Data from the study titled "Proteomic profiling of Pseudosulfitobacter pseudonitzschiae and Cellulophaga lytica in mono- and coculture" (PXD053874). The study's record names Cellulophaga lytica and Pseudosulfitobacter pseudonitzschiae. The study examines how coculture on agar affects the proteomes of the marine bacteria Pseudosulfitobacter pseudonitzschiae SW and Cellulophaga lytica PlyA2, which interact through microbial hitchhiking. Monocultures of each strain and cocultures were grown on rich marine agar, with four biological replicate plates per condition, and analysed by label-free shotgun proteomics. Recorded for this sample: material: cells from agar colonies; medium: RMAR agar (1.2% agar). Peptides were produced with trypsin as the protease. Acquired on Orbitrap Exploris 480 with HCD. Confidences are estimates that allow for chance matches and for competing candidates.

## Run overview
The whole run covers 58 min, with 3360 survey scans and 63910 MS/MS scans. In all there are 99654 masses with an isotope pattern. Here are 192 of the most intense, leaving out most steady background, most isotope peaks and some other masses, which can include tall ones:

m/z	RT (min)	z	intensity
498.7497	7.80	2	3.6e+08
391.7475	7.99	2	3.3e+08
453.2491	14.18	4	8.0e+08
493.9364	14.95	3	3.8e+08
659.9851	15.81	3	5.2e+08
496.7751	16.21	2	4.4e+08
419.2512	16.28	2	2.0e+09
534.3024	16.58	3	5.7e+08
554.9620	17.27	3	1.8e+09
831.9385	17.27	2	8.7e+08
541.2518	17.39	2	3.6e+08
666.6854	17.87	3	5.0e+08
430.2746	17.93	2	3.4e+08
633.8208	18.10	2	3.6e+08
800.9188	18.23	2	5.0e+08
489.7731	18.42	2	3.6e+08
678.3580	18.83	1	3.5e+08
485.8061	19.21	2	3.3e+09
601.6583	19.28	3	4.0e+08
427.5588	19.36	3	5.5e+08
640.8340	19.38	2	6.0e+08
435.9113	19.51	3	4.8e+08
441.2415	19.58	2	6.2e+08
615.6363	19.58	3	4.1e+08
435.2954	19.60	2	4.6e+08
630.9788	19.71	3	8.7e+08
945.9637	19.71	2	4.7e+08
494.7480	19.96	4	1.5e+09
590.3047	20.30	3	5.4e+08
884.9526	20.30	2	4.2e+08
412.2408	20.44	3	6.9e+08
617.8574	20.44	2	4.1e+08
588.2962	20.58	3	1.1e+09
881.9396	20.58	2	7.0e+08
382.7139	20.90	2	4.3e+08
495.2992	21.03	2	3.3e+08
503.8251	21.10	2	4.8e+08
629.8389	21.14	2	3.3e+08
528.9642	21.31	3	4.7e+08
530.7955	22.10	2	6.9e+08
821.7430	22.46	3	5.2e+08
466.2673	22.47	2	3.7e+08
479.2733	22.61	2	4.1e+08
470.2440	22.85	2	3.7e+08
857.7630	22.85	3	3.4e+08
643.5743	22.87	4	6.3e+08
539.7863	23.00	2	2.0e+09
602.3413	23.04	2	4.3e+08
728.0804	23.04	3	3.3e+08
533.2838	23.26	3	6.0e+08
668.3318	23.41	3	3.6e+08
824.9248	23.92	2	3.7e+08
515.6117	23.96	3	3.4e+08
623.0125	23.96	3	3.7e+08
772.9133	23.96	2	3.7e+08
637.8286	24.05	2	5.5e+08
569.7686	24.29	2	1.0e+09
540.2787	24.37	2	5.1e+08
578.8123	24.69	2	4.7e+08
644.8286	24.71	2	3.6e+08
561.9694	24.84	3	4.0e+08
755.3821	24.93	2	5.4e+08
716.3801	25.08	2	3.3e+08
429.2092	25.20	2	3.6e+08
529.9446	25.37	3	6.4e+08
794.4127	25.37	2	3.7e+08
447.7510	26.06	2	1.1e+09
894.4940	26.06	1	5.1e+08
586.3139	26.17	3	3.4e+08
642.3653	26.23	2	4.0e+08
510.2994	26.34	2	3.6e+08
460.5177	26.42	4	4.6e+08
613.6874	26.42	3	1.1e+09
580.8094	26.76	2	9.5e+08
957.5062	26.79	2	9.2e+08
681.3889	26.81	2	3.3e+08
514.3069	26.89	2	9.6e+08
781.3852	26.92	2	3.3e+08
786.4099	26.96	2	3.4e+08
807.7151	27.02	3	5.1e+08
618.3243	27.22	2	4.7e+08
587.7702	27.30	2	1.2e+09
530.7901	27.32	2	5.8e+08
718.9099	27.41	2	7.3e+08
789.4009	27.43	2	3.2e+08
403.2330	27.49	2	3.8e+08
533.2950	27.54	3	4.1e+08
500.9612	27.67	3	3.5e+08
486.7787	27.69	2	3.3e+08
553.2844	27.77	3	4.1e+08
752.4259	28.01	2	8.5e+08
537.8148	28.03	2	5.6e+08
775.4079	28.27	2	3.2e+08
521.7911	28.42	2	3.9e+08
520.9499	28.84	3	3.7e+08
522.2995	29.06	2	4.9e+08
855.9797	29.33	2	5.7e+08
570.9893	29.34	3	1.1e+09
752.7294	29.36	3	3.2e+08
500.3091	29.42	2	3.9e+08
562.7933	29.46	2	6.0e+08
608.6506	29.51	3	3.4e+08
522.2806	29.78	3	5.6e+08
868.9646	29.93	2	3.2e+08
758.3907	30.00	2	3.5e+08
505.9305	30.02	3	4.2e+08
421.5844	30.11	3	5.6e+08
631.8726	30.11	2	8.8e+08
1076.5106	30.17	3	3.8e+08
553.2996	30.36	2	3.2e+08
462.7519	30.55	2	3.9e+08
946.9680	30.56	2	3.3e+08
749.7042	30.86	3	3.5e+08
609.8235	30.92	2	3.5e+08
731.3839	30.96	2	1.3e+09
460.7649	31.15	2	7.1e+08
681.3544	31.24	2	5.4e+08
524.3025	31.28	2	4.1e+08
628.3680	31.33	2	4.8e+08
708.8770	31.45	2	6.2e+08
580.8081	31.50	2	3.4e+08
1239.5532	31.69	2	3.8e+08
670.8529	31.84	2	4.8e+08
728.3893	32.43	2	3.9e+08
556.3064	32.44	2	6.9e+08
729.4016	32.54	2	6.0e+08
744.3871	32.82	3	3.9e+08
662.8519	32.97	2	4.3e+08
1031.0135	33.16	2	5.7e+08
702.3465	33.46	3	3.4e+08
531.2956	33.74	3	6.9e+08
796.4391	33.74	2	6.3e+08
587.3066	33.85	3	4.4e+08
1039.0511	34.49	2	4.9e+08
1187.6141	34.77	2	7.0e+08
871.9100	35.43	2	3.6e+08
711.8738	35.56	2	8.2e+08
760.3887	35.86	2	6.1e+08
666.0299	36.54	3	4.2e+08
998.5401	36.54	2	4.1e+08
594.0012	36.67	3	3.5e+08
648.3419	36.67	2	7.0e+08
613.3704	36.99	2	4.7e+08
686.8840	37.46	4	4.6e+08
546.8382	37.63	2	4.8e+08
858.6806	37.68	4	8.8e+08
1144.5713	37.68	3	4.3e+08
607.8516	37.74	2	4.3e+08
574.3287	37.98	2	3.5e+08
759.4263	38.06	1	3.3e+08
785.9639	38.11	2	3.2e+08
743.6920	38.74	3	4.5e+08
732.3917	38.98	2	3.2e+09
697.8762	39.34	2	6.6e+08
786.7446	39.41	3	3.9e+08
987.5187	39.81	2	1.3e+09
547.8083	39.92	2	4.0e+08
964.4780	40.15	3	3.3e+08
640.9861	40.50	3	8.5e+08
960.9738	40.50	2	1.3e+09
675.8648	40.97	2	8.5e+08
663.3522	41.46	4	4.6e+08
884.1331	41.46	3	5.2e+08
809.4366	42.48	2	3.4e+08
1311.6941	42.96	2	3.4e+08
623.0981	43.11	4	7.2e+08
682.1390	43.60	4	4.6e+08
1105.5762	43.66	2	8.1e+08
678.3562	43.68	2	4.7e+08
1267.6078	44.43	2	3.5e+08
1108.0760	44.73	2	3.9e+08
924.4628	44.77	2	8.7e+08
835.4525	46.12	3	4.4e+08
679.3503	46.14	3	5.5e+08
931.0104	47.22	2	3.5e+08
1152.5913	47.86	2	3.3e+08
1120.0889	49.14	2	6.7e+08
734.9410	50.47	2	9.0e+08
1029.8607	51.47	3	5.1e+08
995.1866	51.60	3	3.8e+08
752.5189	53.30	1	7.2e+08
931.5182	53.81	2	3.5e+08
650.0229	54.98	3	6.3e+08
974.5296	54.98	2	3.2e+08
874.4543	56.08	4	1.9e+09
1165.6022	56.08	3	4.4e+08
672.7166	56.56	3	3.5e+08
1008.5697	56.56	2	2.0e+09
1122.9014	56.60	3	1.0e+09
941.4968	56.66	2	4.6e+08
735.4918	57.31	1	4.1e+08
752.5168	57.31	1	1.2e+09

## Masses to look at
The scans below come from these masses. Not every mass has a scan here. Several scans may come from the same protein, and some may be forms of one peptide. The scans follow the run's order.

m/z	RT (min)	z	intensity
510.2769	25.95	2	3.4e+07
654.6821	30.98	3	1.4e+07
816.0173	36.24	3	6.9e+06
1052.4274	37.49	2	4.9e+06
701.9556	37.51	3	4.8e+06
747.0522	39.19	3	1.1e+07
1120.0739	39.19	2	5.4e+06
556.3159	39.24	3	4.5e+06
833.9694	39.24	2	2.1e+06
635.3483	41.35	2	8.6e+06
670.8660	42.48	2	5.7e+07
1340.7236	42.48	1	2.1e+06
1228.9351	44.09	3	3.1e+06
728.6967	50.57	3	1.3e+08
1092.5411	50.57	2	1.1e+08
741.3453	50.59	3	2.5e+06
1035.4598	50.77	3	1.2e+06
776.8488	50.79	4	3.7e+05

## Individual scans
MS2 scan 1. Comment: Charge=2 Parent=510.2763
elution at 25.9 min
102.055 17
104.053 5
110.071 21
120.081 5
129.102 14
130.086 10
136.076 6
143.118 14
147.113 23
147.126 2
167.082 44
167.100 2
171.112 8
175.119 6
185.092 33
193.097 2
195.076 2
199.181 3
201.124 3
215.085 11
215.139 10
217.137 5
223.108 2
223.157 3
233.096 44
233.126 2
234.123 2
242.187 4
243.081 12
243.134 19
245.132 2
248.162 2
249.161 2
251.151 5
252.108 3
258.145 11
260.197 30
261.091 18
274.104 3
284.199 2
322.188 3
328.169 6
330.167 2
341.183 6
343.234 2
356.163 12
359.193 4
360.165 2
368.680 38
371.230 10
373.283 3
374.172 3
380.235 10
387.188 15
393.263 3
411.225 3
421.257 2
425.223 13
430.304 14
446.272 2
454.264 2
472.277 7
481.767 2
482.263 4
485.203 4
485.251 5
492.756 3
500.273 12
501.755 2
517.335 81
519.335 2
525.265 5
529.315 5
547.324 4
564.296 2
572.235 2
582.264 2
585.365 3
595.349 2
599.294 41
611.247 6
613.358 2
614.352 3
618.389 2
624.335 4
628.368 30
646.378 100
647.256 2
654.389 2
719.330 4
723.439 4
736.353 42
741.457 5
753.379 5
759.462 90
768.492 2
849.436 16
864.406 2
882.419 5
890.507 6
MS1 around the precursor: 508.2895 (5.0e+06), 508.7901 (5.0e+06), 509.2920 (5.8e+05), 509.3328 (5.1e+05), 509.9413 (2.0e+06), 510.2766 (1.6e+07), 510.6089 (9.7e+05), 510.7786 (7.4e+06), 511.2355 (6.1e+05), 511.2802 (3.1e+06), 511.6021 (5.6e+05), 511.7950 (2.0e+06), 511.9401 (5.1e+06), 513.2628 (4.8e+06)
Peak annotations: [(646.378, "y6"), (759.462, "y7"), (517.335, "y5"), (233.096, "a2"), (260.197, "y2"), (628.368, "y6-H2O"), (147.113, "y1"), (243.134, "LE internal"), (261.091, "b2"), (102.055, "a1"), (387.188, "LESG internal"), (143.118, "GI-CO internal"), (129.102, "y1-H2O"), (430.304, "y4"), (356.163, "b3-H2O"), (243.081, "b2-H2O"), (258.145, "SGI internal"), (130.086, "y1-NH3"), (371.230, "y7-H2O++"), (215.139, "LE-CO internal"), (380.235, "y7++"), (171.112, "GI internal"), (890.507, "y8"), (741.457, "y7-H2O"), (104.053, "imm(M)"), (217.137, "ML-CO internal"), (242.187, "y2-H2O"), (485.203, "b4-H2O"), (373.283, "y3"), (274.104, "ESG internal"), (374.172, "b3"), (284.199, "GII internal"), (330.167, "LES internal"), (245.132, "ML internal"), (572.235, "b5-H2O")]
What it could be: {"EMLESGIIK": "99%"}
From: ATP synthase subunit beta (atpD, F0RER9)

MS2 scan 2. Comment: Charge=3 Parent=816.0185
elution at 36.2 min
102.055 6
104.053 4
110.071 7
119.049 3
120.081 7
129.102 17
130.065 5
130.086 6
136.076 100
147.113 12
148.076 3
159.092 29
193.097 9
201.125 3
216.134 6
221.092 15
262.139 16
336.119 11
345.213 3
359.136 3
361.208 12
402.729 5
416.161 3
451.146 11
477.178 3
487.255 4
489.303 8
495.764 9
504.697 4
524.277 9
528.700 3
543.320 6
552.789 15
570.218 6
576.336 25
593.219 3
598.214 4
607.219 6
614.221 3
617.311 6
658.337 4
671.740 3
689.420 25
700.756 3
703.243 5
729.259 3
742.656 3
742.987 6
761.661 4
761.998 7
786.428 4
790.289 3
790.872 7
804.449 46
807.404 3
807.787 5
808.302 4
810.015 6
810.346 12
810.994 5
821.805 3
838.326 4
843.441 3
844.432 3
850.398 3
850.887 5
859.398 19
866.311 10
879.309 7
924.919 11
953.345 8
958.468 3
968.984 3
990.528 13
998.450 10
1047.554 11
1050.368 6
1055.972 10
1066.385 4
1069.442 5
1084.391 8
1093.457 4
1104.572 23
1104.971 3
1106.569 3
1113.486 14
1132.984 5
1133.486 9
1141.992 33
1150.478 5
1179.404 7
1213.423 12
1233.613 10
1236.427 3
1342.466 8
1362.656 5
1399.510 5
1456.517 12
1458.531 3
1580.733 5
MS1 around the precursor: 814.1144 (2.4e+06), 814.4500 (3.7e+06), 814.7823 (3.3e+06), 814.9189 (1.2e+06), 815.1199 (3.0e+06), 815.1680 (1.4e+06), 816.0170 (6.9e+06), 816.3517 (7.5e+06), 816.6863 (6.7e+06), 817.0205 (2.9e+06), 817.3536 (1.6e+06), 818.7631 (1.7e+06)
Peak annotations: [(136.076, "imm(Y)"), (804.449, "y7"), (1141.992, "y20++"), (159.092, "imm(W)"), (576.336, "y5"), (689.420, "y6"), (1104.572, "y10"), (859.398, "y15++"), (129.102, "y1-H2O"), (262.139, "y2"), (221.092, "b2"), (552.789, "y10++"), (1113.486, "y19++"), (990.528, "y8"), (361.208, "y3"), (1213.423, "b10"), (147.113, "y1"), (1456.517, "b13"), (810.346, "prec-NH3+++"), (924.919, "y16++"), (1047.554, "y9"), (451.146, "b4"), (336.119, "b3"), (1055.972, "y18++"), (1233.613, "y11"), (998.450, "y17++"), (866.311, "b7"), (1133.486, "y20-NH3++"), (495.764, "y8++"), (193.097, "a2"), (524.277, "y9++"), (1342.466, "b11"), (489.303, "y4"), (1084.391, "b9"), (953.345, "b8"), (790.872, "y14++"), (879.309, "b15++"), (110.071, "imm(H)"), (761.998, "y20+++ iso1"), (120.081, "imm(F)"), (810.015, "prec-H2O+++"), (130.086, "y1-NH3"), (742.987, "y19+++ iso1"), (102.055, "imm(E)"), (617.311, "y11++"), (216.134, "SK internal"), (607.219, "b10++"), (570.218, "a5"), (1580.733, "y14"), (1132.984, "y20-H2O++"), (1150.478, "b20++"), (1399.510, "b12"), (402.729, "y7++"), (1362.656, "y12"), (850.887, "y15-NH3++"), (598.214, "b5"), (761.661, "y20+++"), (786.428, "y7-H2O"), (104.053, "imm(M)"), (838.326, "a7"), (487.255, "y8-NH3++"), (1066.385, "b9-H2O"), (477.178, "b8++"), (671.740, "b11++"), (201.125, "LS internal"), (729.259, "b6"), (742.656, "y19+++"), (345.213, "y6++"), (850.398, "y15-H2O++"), (1104.971, "y19-NH3++"), (359.136, "GWD internal"), (821.805, "b14++")]
What it could be: {"YGDDFMHSMEEGGWDLSKVDK": "99%"}
From: ATP synthase subunit beta (atpD, F0RER9)

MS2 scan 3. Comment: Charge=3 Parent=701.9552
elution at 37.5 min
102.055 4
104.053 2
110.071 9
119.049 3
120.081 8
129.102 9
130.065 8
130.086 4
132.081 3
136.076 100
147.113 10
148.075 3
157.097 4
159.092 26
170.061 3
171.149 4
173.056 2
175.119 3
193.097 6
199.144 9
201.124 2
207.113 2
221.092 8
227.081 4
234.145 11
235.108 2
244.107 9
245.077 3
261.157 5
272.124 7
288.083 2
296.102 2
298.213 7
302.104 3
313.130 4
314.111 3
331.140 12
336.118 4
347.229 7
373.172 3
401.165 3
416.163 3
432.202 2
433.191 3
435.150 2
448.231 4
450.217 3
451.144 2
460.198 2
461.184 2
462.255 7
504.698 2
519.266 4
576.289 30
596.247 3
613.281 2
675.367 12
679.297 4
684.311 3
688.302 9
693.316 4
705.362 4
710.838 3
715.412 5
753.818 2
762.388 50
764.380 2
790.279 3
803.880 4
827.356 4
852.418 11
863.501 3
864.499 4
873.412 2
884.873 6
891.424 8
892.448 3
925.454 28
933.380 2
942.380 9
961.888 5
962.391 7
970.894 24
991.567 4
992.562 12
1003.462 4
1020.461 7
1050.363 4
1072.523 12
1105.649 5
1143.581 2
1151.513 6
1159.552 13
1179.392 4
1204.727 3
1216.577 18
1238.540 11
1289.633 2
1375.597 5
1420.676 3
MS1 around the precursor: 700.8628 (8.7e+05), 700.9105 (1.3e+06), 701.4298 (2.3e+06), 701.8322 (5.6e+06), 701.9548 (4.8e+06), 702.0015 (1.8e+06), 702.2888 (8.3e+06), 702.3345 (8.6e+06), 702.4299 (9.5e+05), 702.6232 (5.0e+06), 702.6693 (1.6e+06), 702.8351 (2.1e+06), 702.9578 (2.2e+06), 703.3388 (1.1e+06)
Relative to scan 2, the neutral mass is about 342.19 Da lighter. Recurring here: scan 2's b2, b3, b4 and y1. Shifted by that mass: that scan's y5 to 234.145 (y2 here), y6 to 347.229 (y3 here), y7 to 462.255 (y4 here), y9 to 705.362 (y6 here), y10 to 762.388 (y7 here).
Peak annotations: [(136.076, "imm(Y)"), (762.388, "y7"), (159.092, "imm(W)"), (970.894, "y17++"), (1238.540, "y11"), (234.145, "y2"), (147.113, "y1"), (688.302, "y12++"), (110.071, "imm(H)"), (942.380, "y16++"), (129.102, "y1-H2O"), (221.092, "b2"), (120.081, "imm(F)"), (891.424, "y8"), (1020.461, "y9"), (462.255, "y4"), (962.391, "y17-NH3++"), (347.229, "y3"), (884.873, "y15++"), (193.097, "a2"), (1151.513, "y10"), (961.888, "y17-H2O++"), (1375.597, "y12"), (679.297, "y12-H2O++"), (705.362, "y6"), (336.118, "b3"), (102.055, "imm(E)"), (130.086, "y1-NH3"), (827.356, "y14++"), (373.172, "y7-NH3++"), (173.056, "GD internal"), (451.144, "b4"), (933.380, "y16-H2O++"), (201.124, "LS internal"), (288.083, "GDD internal"), (104.053, "imm(M)"), (873.412, "y8-H2O"), (753.818, "y13++"), (435.150, "GDDF internal")]
What it could be: {"YGDDFMHSMEEGGWDLSK": "99%"}
From: ATP synthase subunit beta (atpD, F0RER9)
Probable second peptide in the scan: WGSFYSVGASWR (2+, m/z 701.83): y1 175.119, b2 244.107, b3 331.140, y3 448.231, y4 519.266, y5 576.289, y8 925.454, y9 1072.523, y10 1159.552, y11 1216.577

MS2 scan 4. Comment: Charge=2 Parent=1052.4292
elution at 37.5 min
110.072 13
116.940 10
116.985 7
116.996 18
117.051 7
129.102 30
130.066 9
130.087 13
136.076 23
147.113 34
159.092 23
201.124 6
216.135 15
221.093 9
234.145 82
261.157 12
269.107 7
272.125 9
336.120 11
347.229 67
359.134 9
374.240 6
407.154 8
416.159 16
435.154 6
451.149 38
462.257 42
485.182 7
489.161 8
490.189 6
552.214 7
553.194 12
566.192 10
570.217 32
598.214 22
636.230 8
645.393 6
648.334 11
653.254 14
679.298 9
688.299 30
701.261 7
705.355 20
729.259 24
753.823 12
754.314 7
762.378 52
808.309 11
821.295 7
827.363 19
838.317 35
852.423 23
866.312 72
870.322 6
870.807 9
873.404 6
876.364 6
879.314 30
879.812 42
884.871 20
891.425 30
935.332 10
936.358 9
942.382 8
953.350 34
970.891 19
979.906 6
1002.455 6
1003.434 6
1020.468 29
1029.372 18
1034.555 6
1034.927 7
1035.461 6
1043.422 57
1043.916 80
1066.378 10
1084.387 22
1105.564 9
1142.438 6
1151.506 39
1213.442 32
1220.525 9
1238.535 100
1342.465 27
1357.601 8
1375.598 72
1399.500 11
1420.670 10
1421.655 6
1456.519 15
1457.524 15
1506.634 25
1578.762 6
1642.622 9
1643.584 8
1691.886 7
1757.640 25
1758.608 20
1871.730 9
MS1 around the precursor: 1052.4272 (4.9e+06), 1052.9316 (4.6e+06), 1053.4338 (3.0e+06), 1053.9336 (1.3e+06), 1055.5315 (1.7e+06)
Same neutral mass as scan 3, at another charge and at about the same time. Shared peaks include scan 3's y11, y12, y12++, y13++, y14++, y15++, y16++ and y17++.
Peak annotations: [(1238.535, "y11"), (234.145, "y2"), (1043.916, "prec-NH3++"), (1375.598, "y12"), (866.312, "b7"), (347.229, "y3"), (1043.422, "prec-H2O++"), (762.378, "y7"), (879.812, "b15++ iso1"), (462.257, "y4"), (1151.506, "y10"), (451.149, "b4"), (838.317, "a7"), (147.113, "y1"), (953.350, "b8"), (570.217, "a5"), (1213.442, "b10"), (891.425, "y8"), (879.314, "b15++"), (129.102, "y1-H2O"), (688.299, "y12++"), (1020.468, "y9"), (1342.465, "b11"), (1506.634, "y13"), (1757.640, "b15"), (729.259, "b6"), (136.076, "imm(Y)"), (159.092, "imm(W)"), (1084.387, "b9"), (598.214, "b5"), (884.871, "y15++"), (705.355, "y6"), (827.363, "y14++"), (970.891, "y17++"), (416.159, "GGWD internal"), (216.135, "y2-H2O"), (1457.524, "b13 iso1"), (1456.519, "b13"), (110.072, "imm(H)"), (130.087, "y1-NH3"), (753.823, "y13++"), (336.120, "b3"), (648.334, "y5"), (1399.500, "b12"), (1066.378, "b9-H2O"), (935.332, "b8-H2O"), (679.298, "y12-H2O++"), (221.093, "b2"), (359.134, "GWD internal"), (1220.525, "y11-H2O"), (942.382, "y16++"), (1357.601, "y12-H2O"), (485.182, "HSME internal"), (701.261, "a6"), (269.107, "MH internal"), (201.124, "LS internal"), (876.364, "y15-NH3++"), (435.154, "GDDF internal"), (1002.455, "y9-H2O"), (1003.434, "y9-NH3"), (870.322, "b15-H2O++"), (873.404, "y8-H2O")]
What it could be: {"YGDDFMHSMEEGGWDLSK": "99%"}
From: ATP synthase subunit beta (atpD, F0RER9)

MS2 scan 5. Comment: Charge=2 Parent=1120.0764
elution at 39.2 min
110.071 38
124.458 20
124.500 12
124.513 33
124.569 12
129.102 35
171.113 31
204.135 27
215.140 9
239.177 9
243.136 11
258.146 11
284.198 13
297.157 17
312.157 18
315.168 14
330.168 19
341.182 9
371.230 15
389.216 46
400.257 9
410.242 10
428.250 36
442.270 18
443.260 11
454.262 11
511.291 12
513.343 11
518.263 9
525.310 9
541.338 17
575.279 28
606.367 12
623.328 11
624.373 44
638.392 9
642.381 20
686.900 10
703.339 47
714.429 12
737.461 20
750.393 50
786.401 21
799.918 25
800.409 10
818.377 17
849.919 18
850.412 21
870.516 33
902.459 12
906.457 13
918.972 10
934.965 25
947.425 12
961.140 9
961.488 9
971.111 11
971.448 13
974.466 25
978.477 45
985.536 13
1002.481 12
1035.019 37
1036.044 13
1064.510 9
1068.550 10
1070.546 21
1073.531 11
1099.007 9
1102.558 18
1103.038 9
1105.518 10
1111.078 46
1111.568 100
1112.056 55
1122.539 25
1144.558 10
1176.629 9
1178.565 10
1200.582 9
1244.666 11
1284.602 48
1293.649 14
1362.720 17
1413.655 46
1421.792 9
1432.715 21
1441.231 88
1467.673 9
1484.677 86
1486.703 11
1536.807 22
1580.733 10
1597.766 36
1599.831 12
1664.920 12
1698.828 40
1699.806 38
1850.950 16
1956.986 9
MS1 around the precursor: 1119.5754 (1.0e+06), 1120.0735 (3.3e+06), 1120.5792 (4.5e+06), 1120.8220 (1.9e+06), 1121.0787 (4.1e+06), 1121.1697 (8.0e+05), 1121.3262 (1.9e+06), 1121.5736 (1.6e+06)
Peak annotations: [(1111.568, "prec-NH3++"), (1484.677, "y14"), (1284.602, "y12"), (703.339, "y8"), (1413.655, "y13"), (389.216, "y4"), (1111.078, "prec-H2O++"), (978.477, "y19++"), (624.373, "b7-H2O"), (1698.828, "y16"), (1035.019, "y20++"), (1597.766, "y15"), (428.250, "b5"), (129.102, "y1-H2O"), (171.113, "b2"), (575.279, "y6"), (204.135, "y2"), (974.466, "y10"), (934.965, "y18++"), (1536.807, "b14"), (1070.546, "y21++"), (642.381, "b7"), (737.461, "b8-H2O"), (849.919, "y16++"), (541.338, "b6"), (818.377, "y9"), (1850.950, "b18"), (371.230, "b4"), (315.168, "y3-NH3"), (284.198, "b3"), (906.457, "y17++"), (513.343, "a6"), (258.146, "LSG internal"), (410.242, "b5-H2O"), (1580.733, "y15-NH3"), (518.263, "y5"), (400.257, "a5"), (1421.792, "b13"), (215.140, "LT internal"), (1467.673, "y14-NH3")]
What it could be: {"VALSGLTIAEYFRDGAGEGQGK": "99%"}
From: ATP synthase subunit beta (atpD, F0RER9)

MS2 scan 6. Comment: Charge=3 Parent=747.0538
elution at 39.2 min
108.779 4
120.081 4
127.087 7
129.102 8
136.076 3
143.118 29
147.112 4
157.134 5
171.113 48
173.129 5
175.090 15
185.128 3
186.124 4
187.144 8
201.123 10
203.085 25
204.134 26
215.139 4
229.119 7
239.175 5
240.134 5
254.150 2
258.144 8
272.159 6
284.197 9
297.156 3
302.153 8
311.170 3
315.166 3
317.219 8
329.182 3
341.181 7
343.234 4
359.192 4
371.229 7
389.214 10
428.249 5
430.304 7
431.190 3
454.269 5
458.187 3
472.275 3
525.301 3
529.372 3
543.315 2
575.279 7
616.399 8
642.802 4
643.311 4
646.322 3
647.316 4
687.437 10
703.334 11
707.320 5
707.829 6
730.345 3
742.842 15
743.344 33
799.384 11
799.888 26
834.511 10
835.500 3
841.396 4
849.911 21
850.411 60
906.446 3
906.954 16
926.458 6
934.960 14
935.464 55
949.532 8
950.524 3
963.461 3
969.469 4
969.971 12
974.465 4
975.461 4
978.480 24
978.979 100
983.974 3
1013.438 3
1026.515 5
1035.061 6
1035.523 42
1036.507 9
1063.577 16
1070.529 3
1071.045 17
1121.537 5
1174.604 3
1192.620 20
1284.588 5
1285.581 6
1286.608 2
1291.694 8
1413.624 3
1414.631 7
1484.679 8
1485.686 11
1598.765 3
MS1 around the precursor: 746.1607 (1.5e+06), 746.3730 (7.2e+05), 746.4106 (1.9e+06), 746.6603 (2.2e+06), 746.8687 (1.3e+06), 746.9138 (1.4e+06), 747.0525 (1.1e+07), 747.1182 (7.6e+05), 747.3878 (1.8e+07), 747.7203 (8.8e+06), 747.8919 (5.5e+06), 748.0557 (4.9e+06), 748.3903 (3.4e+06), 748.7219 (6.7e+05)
Same neutral mass as scan 5, in a different charge state and at about the same time. The peaks in common include that scan's y10, y12, y14, y16++, y17++, y18++, y19++ and y21++.
Peak annotations: [(171.113, "b2"), (143.118, "a2"), (204.134, "y2"), (978.480, "y19++"), (849.911, "y16++"), (742.842, "y14++"), (934.960, "y18++"), (969.971, "y19-NH3++"), (703.334, "y8"), (799.384, "y15++"), (1485.686, "y14 iso1"), (389.214, "y4"), (284.197, "b3"), (1484.679, "y14"), (129.102, "y1-H2O"), (258.144, "LSG internal"), (575.279, "y6"), (371.229, "b4"), (1285.581, "y12 iso1"), (707.829, "y13++ iso1"), (926.458, "y18-NH3++"), (272.159, "ALS internal"), (707.320, "y13++"), (1026.515, "y20-NH3++"), (1284.588, "y12"), (1121.537, "y11"), (428.249, "b5"), (240.134, "LSG-H2O internal"), (147.112, "y1"), (343.234, "a4"), (841.396, "y16-NH3++"), (969.469, "y19-H2O++"), (120.081, "imm(F)"), (359.192, "SGLT internal"), (975.461, "y10 iso1"), (974.465, "y10"), (186.124, "y2-H2O"), (642.802, "y12++"), (906.446, "y17++"), (1413.624, "y13"), (329.182, "ALSG internal"), (136.076, "imm(Y)"), (315.166, "y3-NH3"), (646.322, "y7"), (1070.529, "y21++"), (254.150, "ALS-H2O internal")]
What it could be: {"VALSGLTIAEYFRDGAGEGQGK": "99%"}
From: ATP synthase subunit beta (atpD, F0RER9)
Probable second peptide in the scan: AMVENDFASVLIGK (2+, m/z 747.39): b2 203.085, b3 302.153, y3 317.219, y4 430.304, y5 529.372, y6 616.399, y7 687.437, y8 834.511, y9 949.532, y10 1063.577, y11 1192.620, y12 1291.694

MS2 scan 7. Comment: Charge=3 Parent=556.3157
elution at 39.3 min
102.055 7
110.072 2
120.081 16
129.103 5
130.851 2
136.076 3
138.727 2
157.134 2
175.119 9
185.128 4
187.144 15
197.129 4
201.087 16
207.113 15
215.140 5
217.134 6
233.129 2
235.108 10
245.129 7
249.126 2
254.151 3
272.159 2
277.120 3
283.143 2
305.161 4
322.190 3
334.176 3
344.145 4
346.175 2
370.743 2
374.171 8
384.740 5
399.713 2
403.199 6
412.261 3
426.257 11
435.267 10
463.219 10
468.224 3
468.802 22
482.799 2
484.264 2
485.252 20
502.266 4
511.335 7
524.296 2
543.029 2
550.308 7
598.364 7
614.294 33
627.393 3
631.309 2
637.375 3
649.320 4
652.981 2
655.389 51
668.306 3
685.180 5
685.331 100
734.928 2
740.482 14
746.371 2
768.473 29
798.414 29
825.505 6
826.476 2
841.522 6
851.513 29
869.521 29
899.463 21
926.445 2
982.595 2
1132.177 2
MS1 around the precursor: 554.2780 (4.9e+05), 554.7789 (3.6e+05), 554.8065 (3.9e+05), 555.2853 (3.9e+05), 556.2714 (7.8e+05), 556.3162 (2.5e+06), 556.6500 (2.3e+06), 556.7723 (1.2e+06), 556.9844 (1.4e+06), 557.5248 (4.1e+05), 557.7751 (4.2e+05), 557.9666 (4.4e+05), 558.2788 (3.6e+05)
Peak annotations: [(685.331, "y5"), (655.389, "b7"), (614.294, "y4"), (798.414, "y6"), (768.473, "b8"), (851.513, "b9-H2O"), (869.521, "b9"), (899.463, "y7"), (485.252, "y3"), (120.081, "imm(F)"), (201.087, "AE internal"), (187.144, "LT-CO internal"), (740.482, "a8"), (426.257, "b9-H2O++"), (435.267, "b9++"), (175.119, "y1"), (102.055, "imm(E)"), (511.335, "b5"), (598.364, "b6"), (550.308, "prec-H2O+++"), (841.522, "a9"), (384.740, "b8++"), (215.140, "LT internal"), (197.129, "LT-H2O internal"), (305.161, "y2-NH3"), (185.128, "AL internal"), (136.076, "imm(Y)"), (254.151, "ALS-H2O internal"), (468.224, "y3-NH3"), (668.306, "y5-NH3"), (627.393, "a7"), (322.190, "y2"), (637.375, "b7-H2O"), (157.134, "AL-CO internal"), (272.159, "ALS internal"), (399.713, "y6++"), (482.799, "b10-H2O++")]
What it could be: {"ARVALSGLTIAEYFR": "99%"}
From: ATP synthase subunit beta (atpD, F0RER9)

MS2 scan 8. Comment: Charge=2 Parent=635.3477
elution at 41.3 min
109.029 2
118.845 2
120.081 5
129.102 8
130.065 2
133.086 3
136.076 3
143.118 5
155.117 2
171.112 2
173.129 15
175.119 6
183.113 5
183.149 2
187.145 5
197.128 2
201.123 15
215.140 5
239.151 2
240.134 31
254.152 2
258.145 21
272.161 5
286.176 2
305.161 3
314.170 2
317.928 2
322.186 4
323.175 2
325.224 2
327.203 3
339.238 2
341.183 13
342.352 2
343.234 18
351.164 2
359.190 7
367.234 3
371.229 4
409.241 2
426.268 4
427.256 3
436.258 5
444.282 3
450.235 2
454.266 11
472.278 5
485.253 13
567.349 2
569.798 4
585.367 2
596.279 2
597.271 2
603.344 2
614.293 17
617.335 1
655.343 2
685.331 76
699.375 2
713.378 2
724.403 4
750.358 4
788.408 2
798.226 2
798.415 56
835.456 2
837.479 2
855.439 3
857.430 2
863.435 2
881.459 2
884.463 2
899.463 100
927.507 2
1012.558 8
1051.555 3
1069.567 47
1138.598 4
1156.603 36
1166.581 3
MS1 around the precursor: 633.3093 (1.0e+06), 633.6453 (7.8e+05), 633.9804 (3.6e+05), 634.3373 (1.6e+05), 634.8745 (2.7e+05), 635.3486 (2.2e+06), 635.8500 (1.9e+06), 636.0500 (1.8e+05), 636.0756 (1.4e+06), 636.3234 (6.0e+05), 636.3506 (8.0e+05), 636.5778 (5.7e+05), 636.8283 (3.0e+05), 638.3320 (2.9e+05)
Relative to scan 7, the neutral mass is about 397.24 Da lighter. Recurring here: scan 7's y1, y2, y3, y4, y5, y6 and y7. Moved by the same mass: that scan's b6 to 201.123 (b2 here), b7 to 258.145 (b3 here), b8 to 371.229 (b4 here), b9 to 472.278 (b5 here).
Peak annotations: [(899.463, "y7"), (685.331, "y5"), (798.415, "y6"), (1069.567, "y9"), (1156.603, "y10"), (240.134, "b3-H2O"), (258.145, "b3"), (343.234, "a4"), (614.293, "y4"), (201.123, "b2"), (173.129, "a2"), (485.253, "y3"), (454.266, "b5-H2O"), (1012.558, "y8"), (359.190, "SGLT internal"), (175.119, "y1"), (215.140, "LT internal"), (472.278, "b5"), (187.145, "LT-CO internal"), (143.118, "GL-CO internal"), (120.081, "imm(F)"), (272.161, "GLT internal"), (183.113, "b2-H2O"), (371.229, "b4"), (569.798, "y10-H2O++"), (1138.598, "y10-H2O"), (322.186, "y2"), (1051.555, "y9-H2O"), (136.076, "imm(Y)"), (305.161, "y2-NH3"), (444.282, "a5"), (567.349, "b6-H2O"), (585.367, "b6"), (596.279, "y4-H2O"), (254.152, "GLT-H2O internal"), (881.459, "y7-H2O"), (171.112, "GL internal"), (314.170, "IAE internal"), (286.176, "TIA internal"), (597.271, "y4-NH3"), (197.128, "LT-H2O internal"), (450.235, "y7++")]
What it could be: {"LSGLTIAEYFR": "99%"}
From: ATP synthase subunit beta (atpD, F0RER9)

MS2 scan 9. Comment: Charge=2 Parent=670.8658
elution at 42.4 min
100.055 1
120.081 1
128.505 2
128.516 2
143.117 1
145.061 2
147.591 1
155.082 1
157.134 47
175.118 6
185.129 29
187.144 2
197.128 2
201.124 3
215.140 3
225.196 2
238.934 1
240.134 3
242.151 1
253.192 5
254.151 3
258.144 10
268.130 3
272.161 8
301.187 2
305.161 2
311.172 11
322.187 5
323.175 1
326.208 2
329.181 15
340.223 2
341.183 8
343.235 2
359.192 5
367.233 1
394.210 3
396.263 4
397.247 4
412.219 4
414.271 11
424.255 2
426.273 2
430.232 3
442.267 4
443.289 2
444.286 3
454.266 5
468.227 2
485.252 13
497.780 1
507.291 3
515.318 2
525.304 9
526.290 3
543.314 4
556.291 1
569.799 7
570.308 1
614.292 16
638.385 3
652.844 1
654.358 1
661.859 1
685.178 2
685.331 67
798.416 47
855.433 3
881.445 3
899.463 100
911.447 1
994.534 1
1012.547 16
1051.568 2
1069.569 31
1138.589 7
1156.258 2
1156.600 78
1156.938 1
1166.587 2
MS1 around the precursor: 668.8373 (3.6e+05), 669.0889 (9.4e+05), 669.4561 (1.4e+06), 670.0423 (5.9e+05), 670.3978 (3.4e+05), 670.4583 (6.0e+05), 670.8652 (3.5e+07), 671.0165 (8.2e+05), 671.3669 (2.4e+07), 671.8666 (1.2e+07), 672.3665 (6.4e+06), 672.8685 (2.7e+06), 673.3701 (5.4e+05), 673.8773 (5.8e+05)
Against scan 8, this peptide measures about 71.04 Da heavier. The peaks in common include scan 8's y3, y4, y5, y6, y7, y8, y9 and y10. Shifted by that mass: that scan's b2 to 272.161 (b3 here), b3 to 329.181 (b4 here), b4 to 442.267 (b5 here), b5 to 543.314 (b6 here).
Peak annotations: [(899.463, "y7"), (1156.600, "y10"), (685.331, "y5"), (157.134, "a2"), (798.416, "y6"), (1069.569, "y9"), (185.129, "b2"), (614.292, "y4"), (1012.547, "y8"), (329.181, "b4"), (485.252, "y3"), (311.172, "b4-H2O"), (414.271, "a5"), (258.144, "LSG internal"), (525.304, "b6-H2O"), (272.161, "b3"), (1138.589, "y10-H2O"), (569.799, "y10-H2O++"), (175.118, "y1"), (359.192, "SGLT internal"), (322.187, "y2"), (442.267, "b5"), (543.314, "b6"), (215.140, "LT internal"), (254.151, "b3-H2O"), (638.385, "b7-H2O"), (240.134, "LSG-H2O internal"), (881.445, "y7-H2O"), (201.124, "LS internal"), (424.255, "b5-H2O"), (145.061, "SG internal"), (515.318, "a6"), (301.187, "a4"), (187.144, "LT-CO internal"), (197.128, "LT-H2O internal"), (468.227, "y3-NH3"), (305.161, "y2-NH3"), (994.534, "y8-H2O"), (661.859, "prec-H2O++"), (120.081, "imm(F)")]
What it could be: {"ALSGLTIAEYFR": "99%"}
From: ATP synthase subunit beta (atpD, F0RER9)

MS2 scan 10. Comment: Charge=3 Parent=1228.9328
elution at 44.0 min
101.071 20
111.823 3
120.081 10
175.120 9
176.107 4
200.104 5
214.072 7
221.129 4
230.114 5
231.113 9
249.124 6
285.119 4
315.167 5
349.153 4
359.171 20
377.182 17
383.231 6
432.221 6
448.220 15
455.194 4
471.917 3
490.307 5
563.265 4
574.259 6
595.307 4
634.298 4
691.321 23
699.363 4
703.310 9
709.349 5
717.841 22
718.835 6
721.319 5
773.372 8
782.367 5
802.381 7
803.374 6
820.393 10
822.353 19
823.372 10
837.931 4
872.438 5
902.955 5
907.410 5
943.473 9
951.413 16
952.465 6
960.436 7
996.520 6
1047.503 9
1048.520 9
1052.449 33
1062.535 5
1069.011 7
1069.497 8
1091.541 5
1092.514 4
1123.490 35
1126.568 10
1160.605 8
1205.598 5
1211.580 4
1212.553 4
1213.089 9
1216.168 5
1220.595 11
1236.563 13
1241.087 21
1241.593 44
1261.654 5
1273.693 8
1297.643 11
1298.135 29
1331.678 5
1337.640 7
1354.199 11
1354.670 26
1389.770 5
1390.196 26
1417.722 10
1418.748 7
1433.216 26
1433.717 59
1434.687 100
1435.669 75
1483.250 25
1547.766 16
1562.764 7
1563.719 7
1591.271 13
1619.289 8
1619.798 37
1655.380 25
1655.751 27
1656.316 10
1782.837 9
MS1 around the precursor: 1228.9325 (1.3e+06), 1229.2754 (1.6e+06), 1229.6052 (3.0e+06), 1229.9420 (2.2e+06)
Peak annotations: [(1434.687, "y13"), (1433.717, "y27++ iso1"), (1241.593, "y23++ iso1"), (1123.490, "y10"), (1052.449, "y9"), (1298.135, "y24++ iso1"), (1433.216, "y27++"), (691.321, "y6"), (717.841, "y13++"), (1241.087, "y23++"), (101.071, "imm(Q)"), (359.171, "b3-H2O"), (822.353, "y7"), (377.182, "b3"), (951.413, "y8"), (448.220, "b4"), (1236.563, "y11"), (1354.199, "y25++"), (1297.643, "y24++"), (120.081, "imm(F)"), (820.393, "b8"), (1417.722, "b14"), (943.473, "b19-NH3++"), (703.310, "b7-H2O"), (175.120, "y1"), (231.113, "b2-H2O"), (1782.837, "y16"), (1619.289, "y31++"), (1337.640, "y12"), (1069.011, "y20++"), (802.381, "b8-H2O"), (960.436, "b10-H2O"), (574.259, "b6-H2O"), (432.221, "y3"), (383.231, "PTLA internal"), (249.124, "b2"), (315.167, "SAVG internal"), (721.319, "b7"), (1261.654, "b13"), (200.104, "QA internal"), (1091.541, "b11"), (230.114, "TQ internal"), (907.410, "b9"), (634.298, "y5"), (563.265, "y4"), (221.129, "a2"), (349.153, "GYQ internal")]
What it could be: {"FTQAGSEVSALLGRMPSAVGYQPTLATEMGAMQER": "99%"}
From: ATP synthase subunit beta (atpD, F0RER9)

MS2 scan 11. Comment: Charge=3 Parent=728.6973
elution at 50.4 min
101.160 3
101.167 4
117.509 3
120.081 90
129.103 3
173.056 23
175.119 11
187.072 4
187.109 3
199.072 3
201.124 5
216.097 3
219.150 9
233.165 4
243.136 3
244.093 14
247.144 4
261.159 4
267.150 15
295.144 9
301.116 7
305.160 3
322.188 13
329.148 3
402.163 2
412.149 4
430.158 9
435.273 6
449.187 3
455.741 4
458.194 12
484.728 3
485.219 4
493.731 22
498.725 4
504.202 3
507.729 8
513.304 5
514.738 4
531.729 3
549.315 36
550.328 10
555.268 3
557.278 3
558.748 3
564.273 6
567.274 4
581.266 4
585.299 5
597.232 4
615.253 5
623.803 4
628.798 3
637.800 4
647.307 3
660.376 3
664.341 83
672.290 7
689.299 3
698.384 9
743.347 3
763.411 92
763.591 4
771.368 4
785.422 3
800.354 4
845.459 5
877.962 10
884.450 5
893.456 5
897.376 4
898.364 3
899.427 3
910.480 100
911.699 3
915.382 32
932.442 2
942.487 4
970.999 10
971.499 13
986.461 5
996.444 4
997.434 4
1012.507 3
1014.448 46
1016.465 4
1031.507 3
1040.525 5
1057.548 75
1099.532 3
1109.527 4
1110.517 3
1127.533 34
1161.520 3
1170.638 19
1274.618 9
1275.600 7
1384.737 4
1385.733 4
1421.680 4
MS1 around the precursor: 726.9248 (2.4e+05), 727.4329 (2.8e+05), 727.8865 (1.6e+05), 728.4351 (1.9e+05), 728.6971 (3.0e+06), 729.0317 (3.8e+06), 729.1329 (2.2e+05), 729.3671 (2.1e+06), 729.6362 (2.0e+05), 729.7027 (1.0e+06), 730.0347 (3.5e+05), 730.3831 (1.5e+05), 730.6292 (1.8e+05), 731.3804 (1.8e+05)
Peak annotations: [(910.480, "y7"), (763.411, "y6"), (120.081, "imm(F)"), (664.341, "y5"), (1057.548, "y8"), (1014.448, "b11"), (549.315, "y4"), (1127.533, "b12"), (915.382, "b10"), (173.056, "b2"), (1170.638, "y9"), (267.150, "FF-CO internal"), (244.093, "b3"), (971.499, "y17++ iso1"), (322.188, "y2"), (458.194, "b10++"), (175.119, "y1"), (877.962, "y15++"), (970.999, "y17++"), (219.150, "FV-CO internal"), (430.158, "b5"), (295.144, "FF internal"), (507.729, "b11++"), (301.116, "b4"), (564.273, "b12++"), (435.273, "y3"), (893.456, "y7-NH3"), (1040.525, "y8-NH3"), (986.461, "a11"), (187.072, "GE internal"), (247.144, "FV internal"), (996.444, "b11-H2O"), (942.487, "y16++"), (1385.733, "y11 iso1"), (412.149, "b5-H2O"), (233.165, "LF-CO internal"), (637.800, "b13++"), (1421.680, "b14"), (597.232, "b7-H2O"), (897.376, "b10-H2O"), (498.725, "b11-H2O++"), (455.741, "y7++"), (1384.737, "y11"), (800.354, "b9"), (261.159, "LF internal"), (1109.527, "b12-H2O"), (997.434, "b11-NH3"), (898.364, "b10-NH3"), (1099.532, "a12"), (216.097, "a3"), (785.422, "y13++"), (1110.517, "b12-NH3"), (555.268, "b12-H2O++"), (305.160, "y2-NH3"), (628.798, "b13-H2O++"), (449.187, "b10-H2O++"), (329.148, "VDN internal"), (402.163, "a5")]
What it could be: {"DGAGEGQGKDVLFFVDNIFR": "99%"}
From: ATP synthase subunit beta (atpD, F0RER9)

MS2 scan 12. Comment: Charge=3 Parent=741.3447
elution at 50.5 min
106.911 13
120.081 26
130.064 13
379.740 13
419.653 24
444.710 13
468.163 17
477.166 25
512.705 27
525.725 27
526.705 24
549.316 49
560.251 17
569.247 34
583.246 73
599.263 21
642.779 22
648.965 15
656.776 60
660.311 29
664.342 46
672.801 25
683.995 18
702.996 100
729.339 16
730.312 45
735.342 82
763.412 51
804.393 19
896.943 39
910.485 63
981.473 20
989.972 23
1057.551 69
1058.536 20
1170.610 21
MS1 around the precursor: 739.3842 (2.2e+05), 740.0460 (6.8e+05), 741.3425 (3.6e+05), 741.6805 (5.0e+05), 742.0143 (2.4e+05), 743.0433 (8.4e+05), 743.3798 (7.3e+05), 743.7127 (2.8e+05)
Against scan 11, the neutral mass is about 37.94 Da heavier. Shared peaks include that scan's y4, y5, y6, y7 and y8. Moved by the same mass, divided by the ion's charge: that scan's b10++ to 477.166, b11++ to 526.705, b12++ to 583.246, b13++ to 656.776, y13++ to 804.393.
Peak annotations: [(735.342, "prec-H2O+++"), (583.246, "b12++"), (1057.551, "y8"), (910.485, "y7"), (656.776, "b13++"), (763.412, "y6"), (549.316, "y4"), (664.342, "y5"), (730.312, "b14++"), (896.943, "y15++"), (120.081, "imm(F)"), (477.166, "b10++"), (526.705, "b11++"), (989.972, "y17++"), (981.473, "y17-NH3++"), (804.393, "y13++"), (683.995, "y18+++"), (468.163, "b10-H2O++")]
What it could be: {"DGAGEGQGKDVLFFVDNIFR and a calcium ion in place of two protons (+37.947 Da), position not fixed by the fragments": "90%"}
From: ATP synthase subunit beta (atpD, F0RER9)

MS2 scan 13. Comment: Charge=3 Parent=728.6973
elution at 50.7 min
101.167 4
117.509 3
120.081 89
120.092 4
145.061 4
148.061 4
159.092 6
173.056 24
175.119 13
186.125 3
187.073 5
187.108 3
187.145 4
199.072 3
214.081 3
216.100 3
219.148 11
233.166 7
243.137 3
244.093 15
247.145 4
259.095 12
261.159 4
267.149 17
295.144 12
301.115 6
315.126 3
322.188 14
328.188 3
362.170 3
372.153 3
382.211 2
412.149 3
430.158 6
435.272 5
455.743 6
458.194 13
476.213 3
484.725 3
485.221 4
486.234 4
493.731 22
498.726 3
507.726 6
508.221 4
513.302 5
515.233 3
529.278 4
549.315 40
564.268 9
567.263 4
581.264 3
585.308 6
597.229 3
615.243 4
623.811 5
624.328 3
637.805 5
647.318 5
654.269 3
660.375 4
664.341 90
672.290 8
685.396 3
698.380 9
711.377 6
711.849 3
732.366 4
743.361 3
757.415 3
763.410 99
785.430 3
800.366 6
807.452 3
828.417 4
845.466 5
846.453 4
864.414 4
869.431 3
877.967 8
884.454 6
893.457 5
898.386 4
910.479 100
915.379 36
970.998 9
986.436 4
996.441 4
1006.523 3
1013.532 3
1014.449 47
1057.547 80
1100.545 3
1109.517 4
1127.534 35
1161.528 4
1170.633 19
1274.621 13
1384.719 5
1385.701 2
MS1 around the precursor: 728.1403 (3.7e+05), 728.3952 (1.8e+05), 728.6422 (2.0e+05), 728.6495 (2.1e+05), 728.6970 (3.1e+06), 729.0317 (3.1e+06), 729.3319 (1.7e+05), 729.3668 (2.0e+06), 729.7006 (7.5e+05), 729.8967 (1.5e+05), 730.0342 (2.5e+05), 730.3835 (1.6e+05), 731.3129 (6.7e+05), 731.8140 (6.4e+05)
Same precursor as scan 11 and at about the same time. The peaks in common include that scan's y7, y7++, y8, y9, y11, y13++, y15++ and y17++.
Peak annotations: [(910.479, "y7"), (763.410, "y6"), (664.341, "y5"), (120.081, "imm(F)"), (1057.547, "y8"), (1014.449, "b11"), (549.315, "y4"), (915.379, "b10"), (1127.534, "b12"), (173.056, "b2"), (1170.633, "y9"), (267.149, "FF-CO internal"), (244.093, "b3"), (322.188, "y2"), (175.119, "y1"), (458.194, "b10++"), (295.144, "FF internal"), (219.148, "FV-CO internal"), (564.268, "b12++"), (970.998, "y17++"), (877.967, "y15++"), (233.166, "LF-CO internal"), (430.158, "b5"), (301.115, "b4"), (455.743, "y7++"), (507.726, "b11++"), (1384.719, "y11"), (187.073, "GE internal"), (647.318, "y5-NH3"), (893.457, "y7-NH3"), (637.805, "b13++"), (435.272, "y3"), (261.159, "LF internal"), (145.061, "a2"), (615.243, "b7"), (1109.517, "b12-H2O"), (996.441, "b11-H2O"), (529.278, "y8++"), (247.145, "FV internal"), (498.726, "b11-H2O++"), (597.229, "b7-H2O"), (1006.523, "y18++"), (216.100, "a3"), (328.188, "DVL internal"), (362.170, "FVD internal"), (412.149, "b5-H2O"), (785.430, "y13++"), (186.125, "GK internal"), (372.153, "GEGQ internal"), (476.213, "FVDN internal"), (382.211, "y6++")]
What it could be: {"DGAGEGQGKDVLFFVDNIFR": "99%"}
From: ATP synthase subunit beta (atpD, F0RER9)

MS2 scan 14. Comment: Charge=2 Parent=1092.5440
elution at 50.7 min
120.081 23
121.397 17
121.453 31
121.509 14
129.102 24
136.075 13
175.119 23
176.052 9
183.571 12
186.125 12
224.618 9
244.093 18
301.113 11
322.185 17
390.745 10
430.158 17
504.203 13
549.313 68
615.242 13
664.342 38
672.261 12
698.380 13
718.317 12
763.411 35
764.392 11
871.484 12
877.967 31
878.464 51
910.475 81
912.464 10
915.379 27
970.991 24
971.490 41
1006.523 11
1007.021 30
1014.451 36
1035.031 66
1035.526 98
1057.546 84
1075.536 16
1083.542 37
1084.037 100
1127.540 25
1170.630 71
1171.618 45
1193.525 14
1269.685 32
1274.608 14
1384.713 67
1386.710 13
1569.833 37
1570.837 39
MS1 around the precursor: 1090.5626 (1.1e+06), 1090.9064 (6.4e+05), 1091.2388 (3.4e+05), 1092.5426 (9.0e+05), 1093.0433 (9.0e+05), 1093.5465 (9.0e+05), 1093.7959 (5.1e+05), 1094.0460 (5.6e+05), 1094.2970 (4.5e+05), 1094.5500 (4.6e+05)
The same neutral mass as scan 11, at another charge and at about the same time. Recurring here: scan 11's y5, y6, y7, y8, y9, y11, y15++ and y17++.
Peak annotations: [(1084.037, "prec-NH3++"), (1035.526, "y19++ iso1"), (1057.546, "y8"), (910.475, "y7"), (1170.630, "y9"), (549.313, "y4"), (1384.713, "y11"), (1035.031, "y19++"), (878.464, "y15++ iso1"), (971.490, "y17++ iso1"), (1570.837, "y13 iso1"), (664.342, "y5"), (1083.542, "prec-H2O++"), (1569.833, "y13"), (1014.451, "b11"), (763.411, "y6"), (1269.685, "y10"), (877.967, "y15++"), (915.379, "b10"), (1127.540, "b12"), (970.991, "y17++"), (120.081, "imm(F)"), (175.119, "y1"), (244.093, "b3"), (322.185, "y2"), (430.158, "b5"), (1274.608, "b13"), (615.242, "b7"), (672.261, "b8"), (186.125, "GK internal"), (1006.523, "y18++"), (301.113, "b4")]
What it could be: {"DGAGEGQGKDVLFFVDNIFR": "99%"}
From: ATP synthase subunit beta (atpD, F0RER9)

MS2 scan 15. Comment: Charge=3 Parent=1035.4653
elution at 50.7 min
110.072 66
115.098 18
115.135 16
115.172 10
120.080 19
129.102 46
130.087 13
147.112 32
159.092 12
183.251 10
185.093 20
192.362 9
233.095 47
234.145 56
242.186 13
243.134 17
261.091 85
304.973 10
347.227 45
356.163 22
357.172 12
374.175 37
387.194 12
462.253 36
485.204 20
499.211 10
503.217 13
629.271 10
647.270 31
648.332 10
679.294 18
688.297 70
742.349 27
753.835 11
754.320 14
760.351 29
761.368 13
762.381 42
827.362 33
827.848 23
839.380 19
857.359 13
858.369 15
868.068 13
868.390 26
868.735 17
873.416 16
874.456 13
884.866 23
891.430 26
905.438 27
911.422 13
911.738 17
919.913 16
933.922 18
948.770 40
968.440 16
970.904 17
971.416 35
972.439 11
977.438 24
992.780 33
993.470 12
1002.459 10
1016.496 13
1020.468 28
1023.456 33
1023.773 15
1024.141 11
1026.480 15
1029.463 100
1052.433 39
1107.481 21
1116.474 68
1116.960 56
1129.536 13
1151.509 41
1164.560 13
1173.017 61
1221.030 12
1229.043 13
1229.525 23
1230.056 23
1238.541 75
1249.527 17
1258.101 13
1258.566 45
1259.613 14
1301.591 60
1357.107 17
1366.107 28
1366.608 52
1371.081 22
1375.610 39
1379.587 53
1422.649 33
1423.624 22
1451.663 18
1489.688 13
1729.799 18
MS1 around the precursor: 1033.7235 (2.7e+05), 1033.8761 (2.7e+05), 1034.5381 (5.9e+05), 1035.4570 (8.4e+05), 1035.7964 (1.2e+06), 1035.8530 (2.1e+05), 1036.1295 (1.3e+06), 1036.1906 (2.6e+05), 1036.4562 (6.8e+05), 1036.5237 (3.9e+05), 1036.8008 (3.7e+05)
Compared with scan 4, this peptide measures about 1000.53 Da heavier. Shared peaks include scan 4's y10, y11, y12, y12++, y13++, y14++, y15++ and y17++. Shifted by that mass, divided by the ion's charge: that scan's b4 to 1451.663 (b13 here), b6 to 1729.799 (b15 here), b15++ to 1379.587 (b24++ here).
Peak annotations: [(1029.463, "prec-H2O+++"), (261.091, "b2"), (1238.541, "y11"), (688.297, "y12++"), (1116.474, "y19++"), (110.072, "imm(H)"), (1173.017, "y20++"), (1301.591, "y23++"), (234.145, "y2"), (1379.587, "b24++"), (1366.608, "y24++ iso1"), (233.095, "a2"), (129.102, "y1-H2O"), (347.227, "y3"), (762.381, "y7"), (1151.509, "y10"), (948.770, "y25+++"), (1375.610, "y12"), (1052.433, "y18++"), (374.175, "b3"), (462.253, "y4"), (827.362, "y14++"), (1422.649, "y25++"), (147.112, "y1"), (647.270, "b6"), (760.351, "b7"), (1020.468, "y9"), (1366.107, "y24++"), (742.349, "b7-H2O"), (891.430, "y8"), (977.438, "b17++"), (884.866, "y15++"), (356.163, "b3-H2O"), (1371.081, "b24-NH3++"), (1107.481, "b19++"), (485.204, "b4-H2O"), (120.080, "imm(F)"), (933.922, "b16++"), (1451.663, "b13"), (679.294, "y12-H2O++"), (1729.799, "b15"), (243.134, "LE internal"), (970.904, "y17++"), (1357.107, "y24-H2O++"), (873.416, "y8-H2O"), (968.440, "b17-H2O++"), (1229.043, "b22++"), (503.217, "b4"), (242.186, "IK internal"), (130.087, "y1-NH3"), (1221.030, "y21-NH3++"), (159.092, "imm(W)"), (753.835, "y13++"), (648.332, "y5"), (629.271, "b6-H2O"), (1002.459, "y9-H2O")]
What it could be: {"EMLESGIIKYGDDFMHSMEEGGWDLSK": "99%"}
From: ATP synthase subunit beta (atpD, F0RER9)

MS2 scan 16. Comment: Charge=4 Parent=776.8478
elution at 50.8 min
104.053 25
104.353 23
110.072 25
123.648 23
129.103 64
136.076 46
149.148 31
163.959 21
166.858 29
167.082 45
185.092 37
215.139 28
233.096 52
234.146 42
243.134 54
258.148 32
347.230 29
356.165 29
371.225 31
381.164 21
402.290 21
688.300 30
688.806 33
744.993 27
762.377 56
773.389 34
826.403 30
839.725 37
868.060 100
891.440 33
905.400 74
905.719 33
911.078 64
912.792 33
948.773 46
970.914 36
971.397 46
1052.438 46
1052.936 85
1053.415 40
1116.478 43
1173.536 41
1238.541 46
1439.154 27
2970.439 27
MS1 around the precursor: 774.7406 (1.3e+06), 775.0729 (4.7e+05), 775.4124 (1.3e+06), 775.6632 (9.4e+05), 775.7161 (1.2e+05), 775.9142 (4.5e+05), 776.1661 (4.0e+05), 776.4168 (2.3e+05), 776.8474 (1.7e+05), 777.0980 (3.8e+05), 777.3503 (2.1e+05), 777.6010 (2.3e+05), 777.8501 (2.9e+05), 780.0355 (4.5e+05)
The same neutral mass as scan 15, at another charge and at about the same time. The peaks in common include that scan's y2, y3, y7, y11, y12++, y18++, y19++ and y25+++.
Peak annotations: [(868.060, "y23+++"), (1052.936, "y18++ iso1"), (129.103, "y1-H2O"), (911.078, "y24+++"), (762.377, "y7"), (233.096, "a2"), (1052.438, "y18++"), (948.773, "y25+++"), (1238.541, "y11"), (136.076, "imm(Y)"), (1116.478, "y19++"), (234.146, "y2"), (688.806, "y12++ iso1"), (258.148, "SGI internal"), (688.300, "y12++"), (356.165, "b3-H2O"), (347.230, "y3"), (104.053, "imm(M)"), (110.072, "imm(H)")]
What it could be: {"EMLESGIIKYGDDFMHSMEEGGWDLSK": "90%"}
From: ATP synthase subunit beta (atpD, F0RER9)

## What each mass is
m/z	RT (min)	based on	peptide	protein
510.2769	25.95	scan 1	EMLESGIIK	atpD
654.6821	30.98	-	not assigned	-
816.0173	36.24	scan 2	YGDDFMHSMEEGGWDLSKVDK	atpD
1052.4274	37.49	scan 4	YGDDFMHSMEEGGWDLSK	atpD
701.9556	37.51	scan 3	YGDDFMHSMEEGGWDLSK	atpD
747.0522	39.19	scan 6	VALSGLTIAEYFRDGAGEGQGK	atpD
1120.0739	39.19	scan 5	VALSGLTIAEYFRDGAGEGQGK	atpD
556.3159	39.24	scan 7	ARVALSGLTIAEYFR	atpD
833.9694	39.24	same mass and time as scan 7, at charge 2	ARVALSGLTIAEYFR	atpD
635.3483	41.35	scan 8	LSGLTIAEYFR	atpD
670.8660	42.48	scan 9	ALSGLTIAEYFR	atpD
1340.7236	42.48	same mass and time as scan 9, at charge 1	ALSGLTIAEYFR	atpD
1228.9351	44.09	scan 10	FTQAGSEVSALLGRMPSAVGYQPTLATEMGAMQER	atpD
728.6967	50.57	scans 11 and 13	DGAGEGQGKDVLFFVDNIFR	atpD
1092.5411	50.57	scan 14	DGAGEGQGKDVLFFVDNIFR	atpD
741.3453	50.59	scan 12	DGAGEGQGKDVLFFVDNIFR with a calcium ion in place of two protons (+37.947 Da) (unlocalised)	atpD
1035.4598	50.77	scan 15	EMLESGIIKYGDDFMHSMEEGGWDLSK	atpD
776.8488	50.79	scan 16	EMLESGIIKYGDDFMHSMEEGGWDLSK	atpD

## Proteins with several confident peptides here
- Scans 1, 2, 3, 4, 5, 6, 7, 8, 9, 10, 11, 12, 13, 14, 15 and 16: 10 peptides of ATP synthase subunit beta (atpD, F0RER9). These scans cover residues 199-228 and 251-320 of its 502 residues.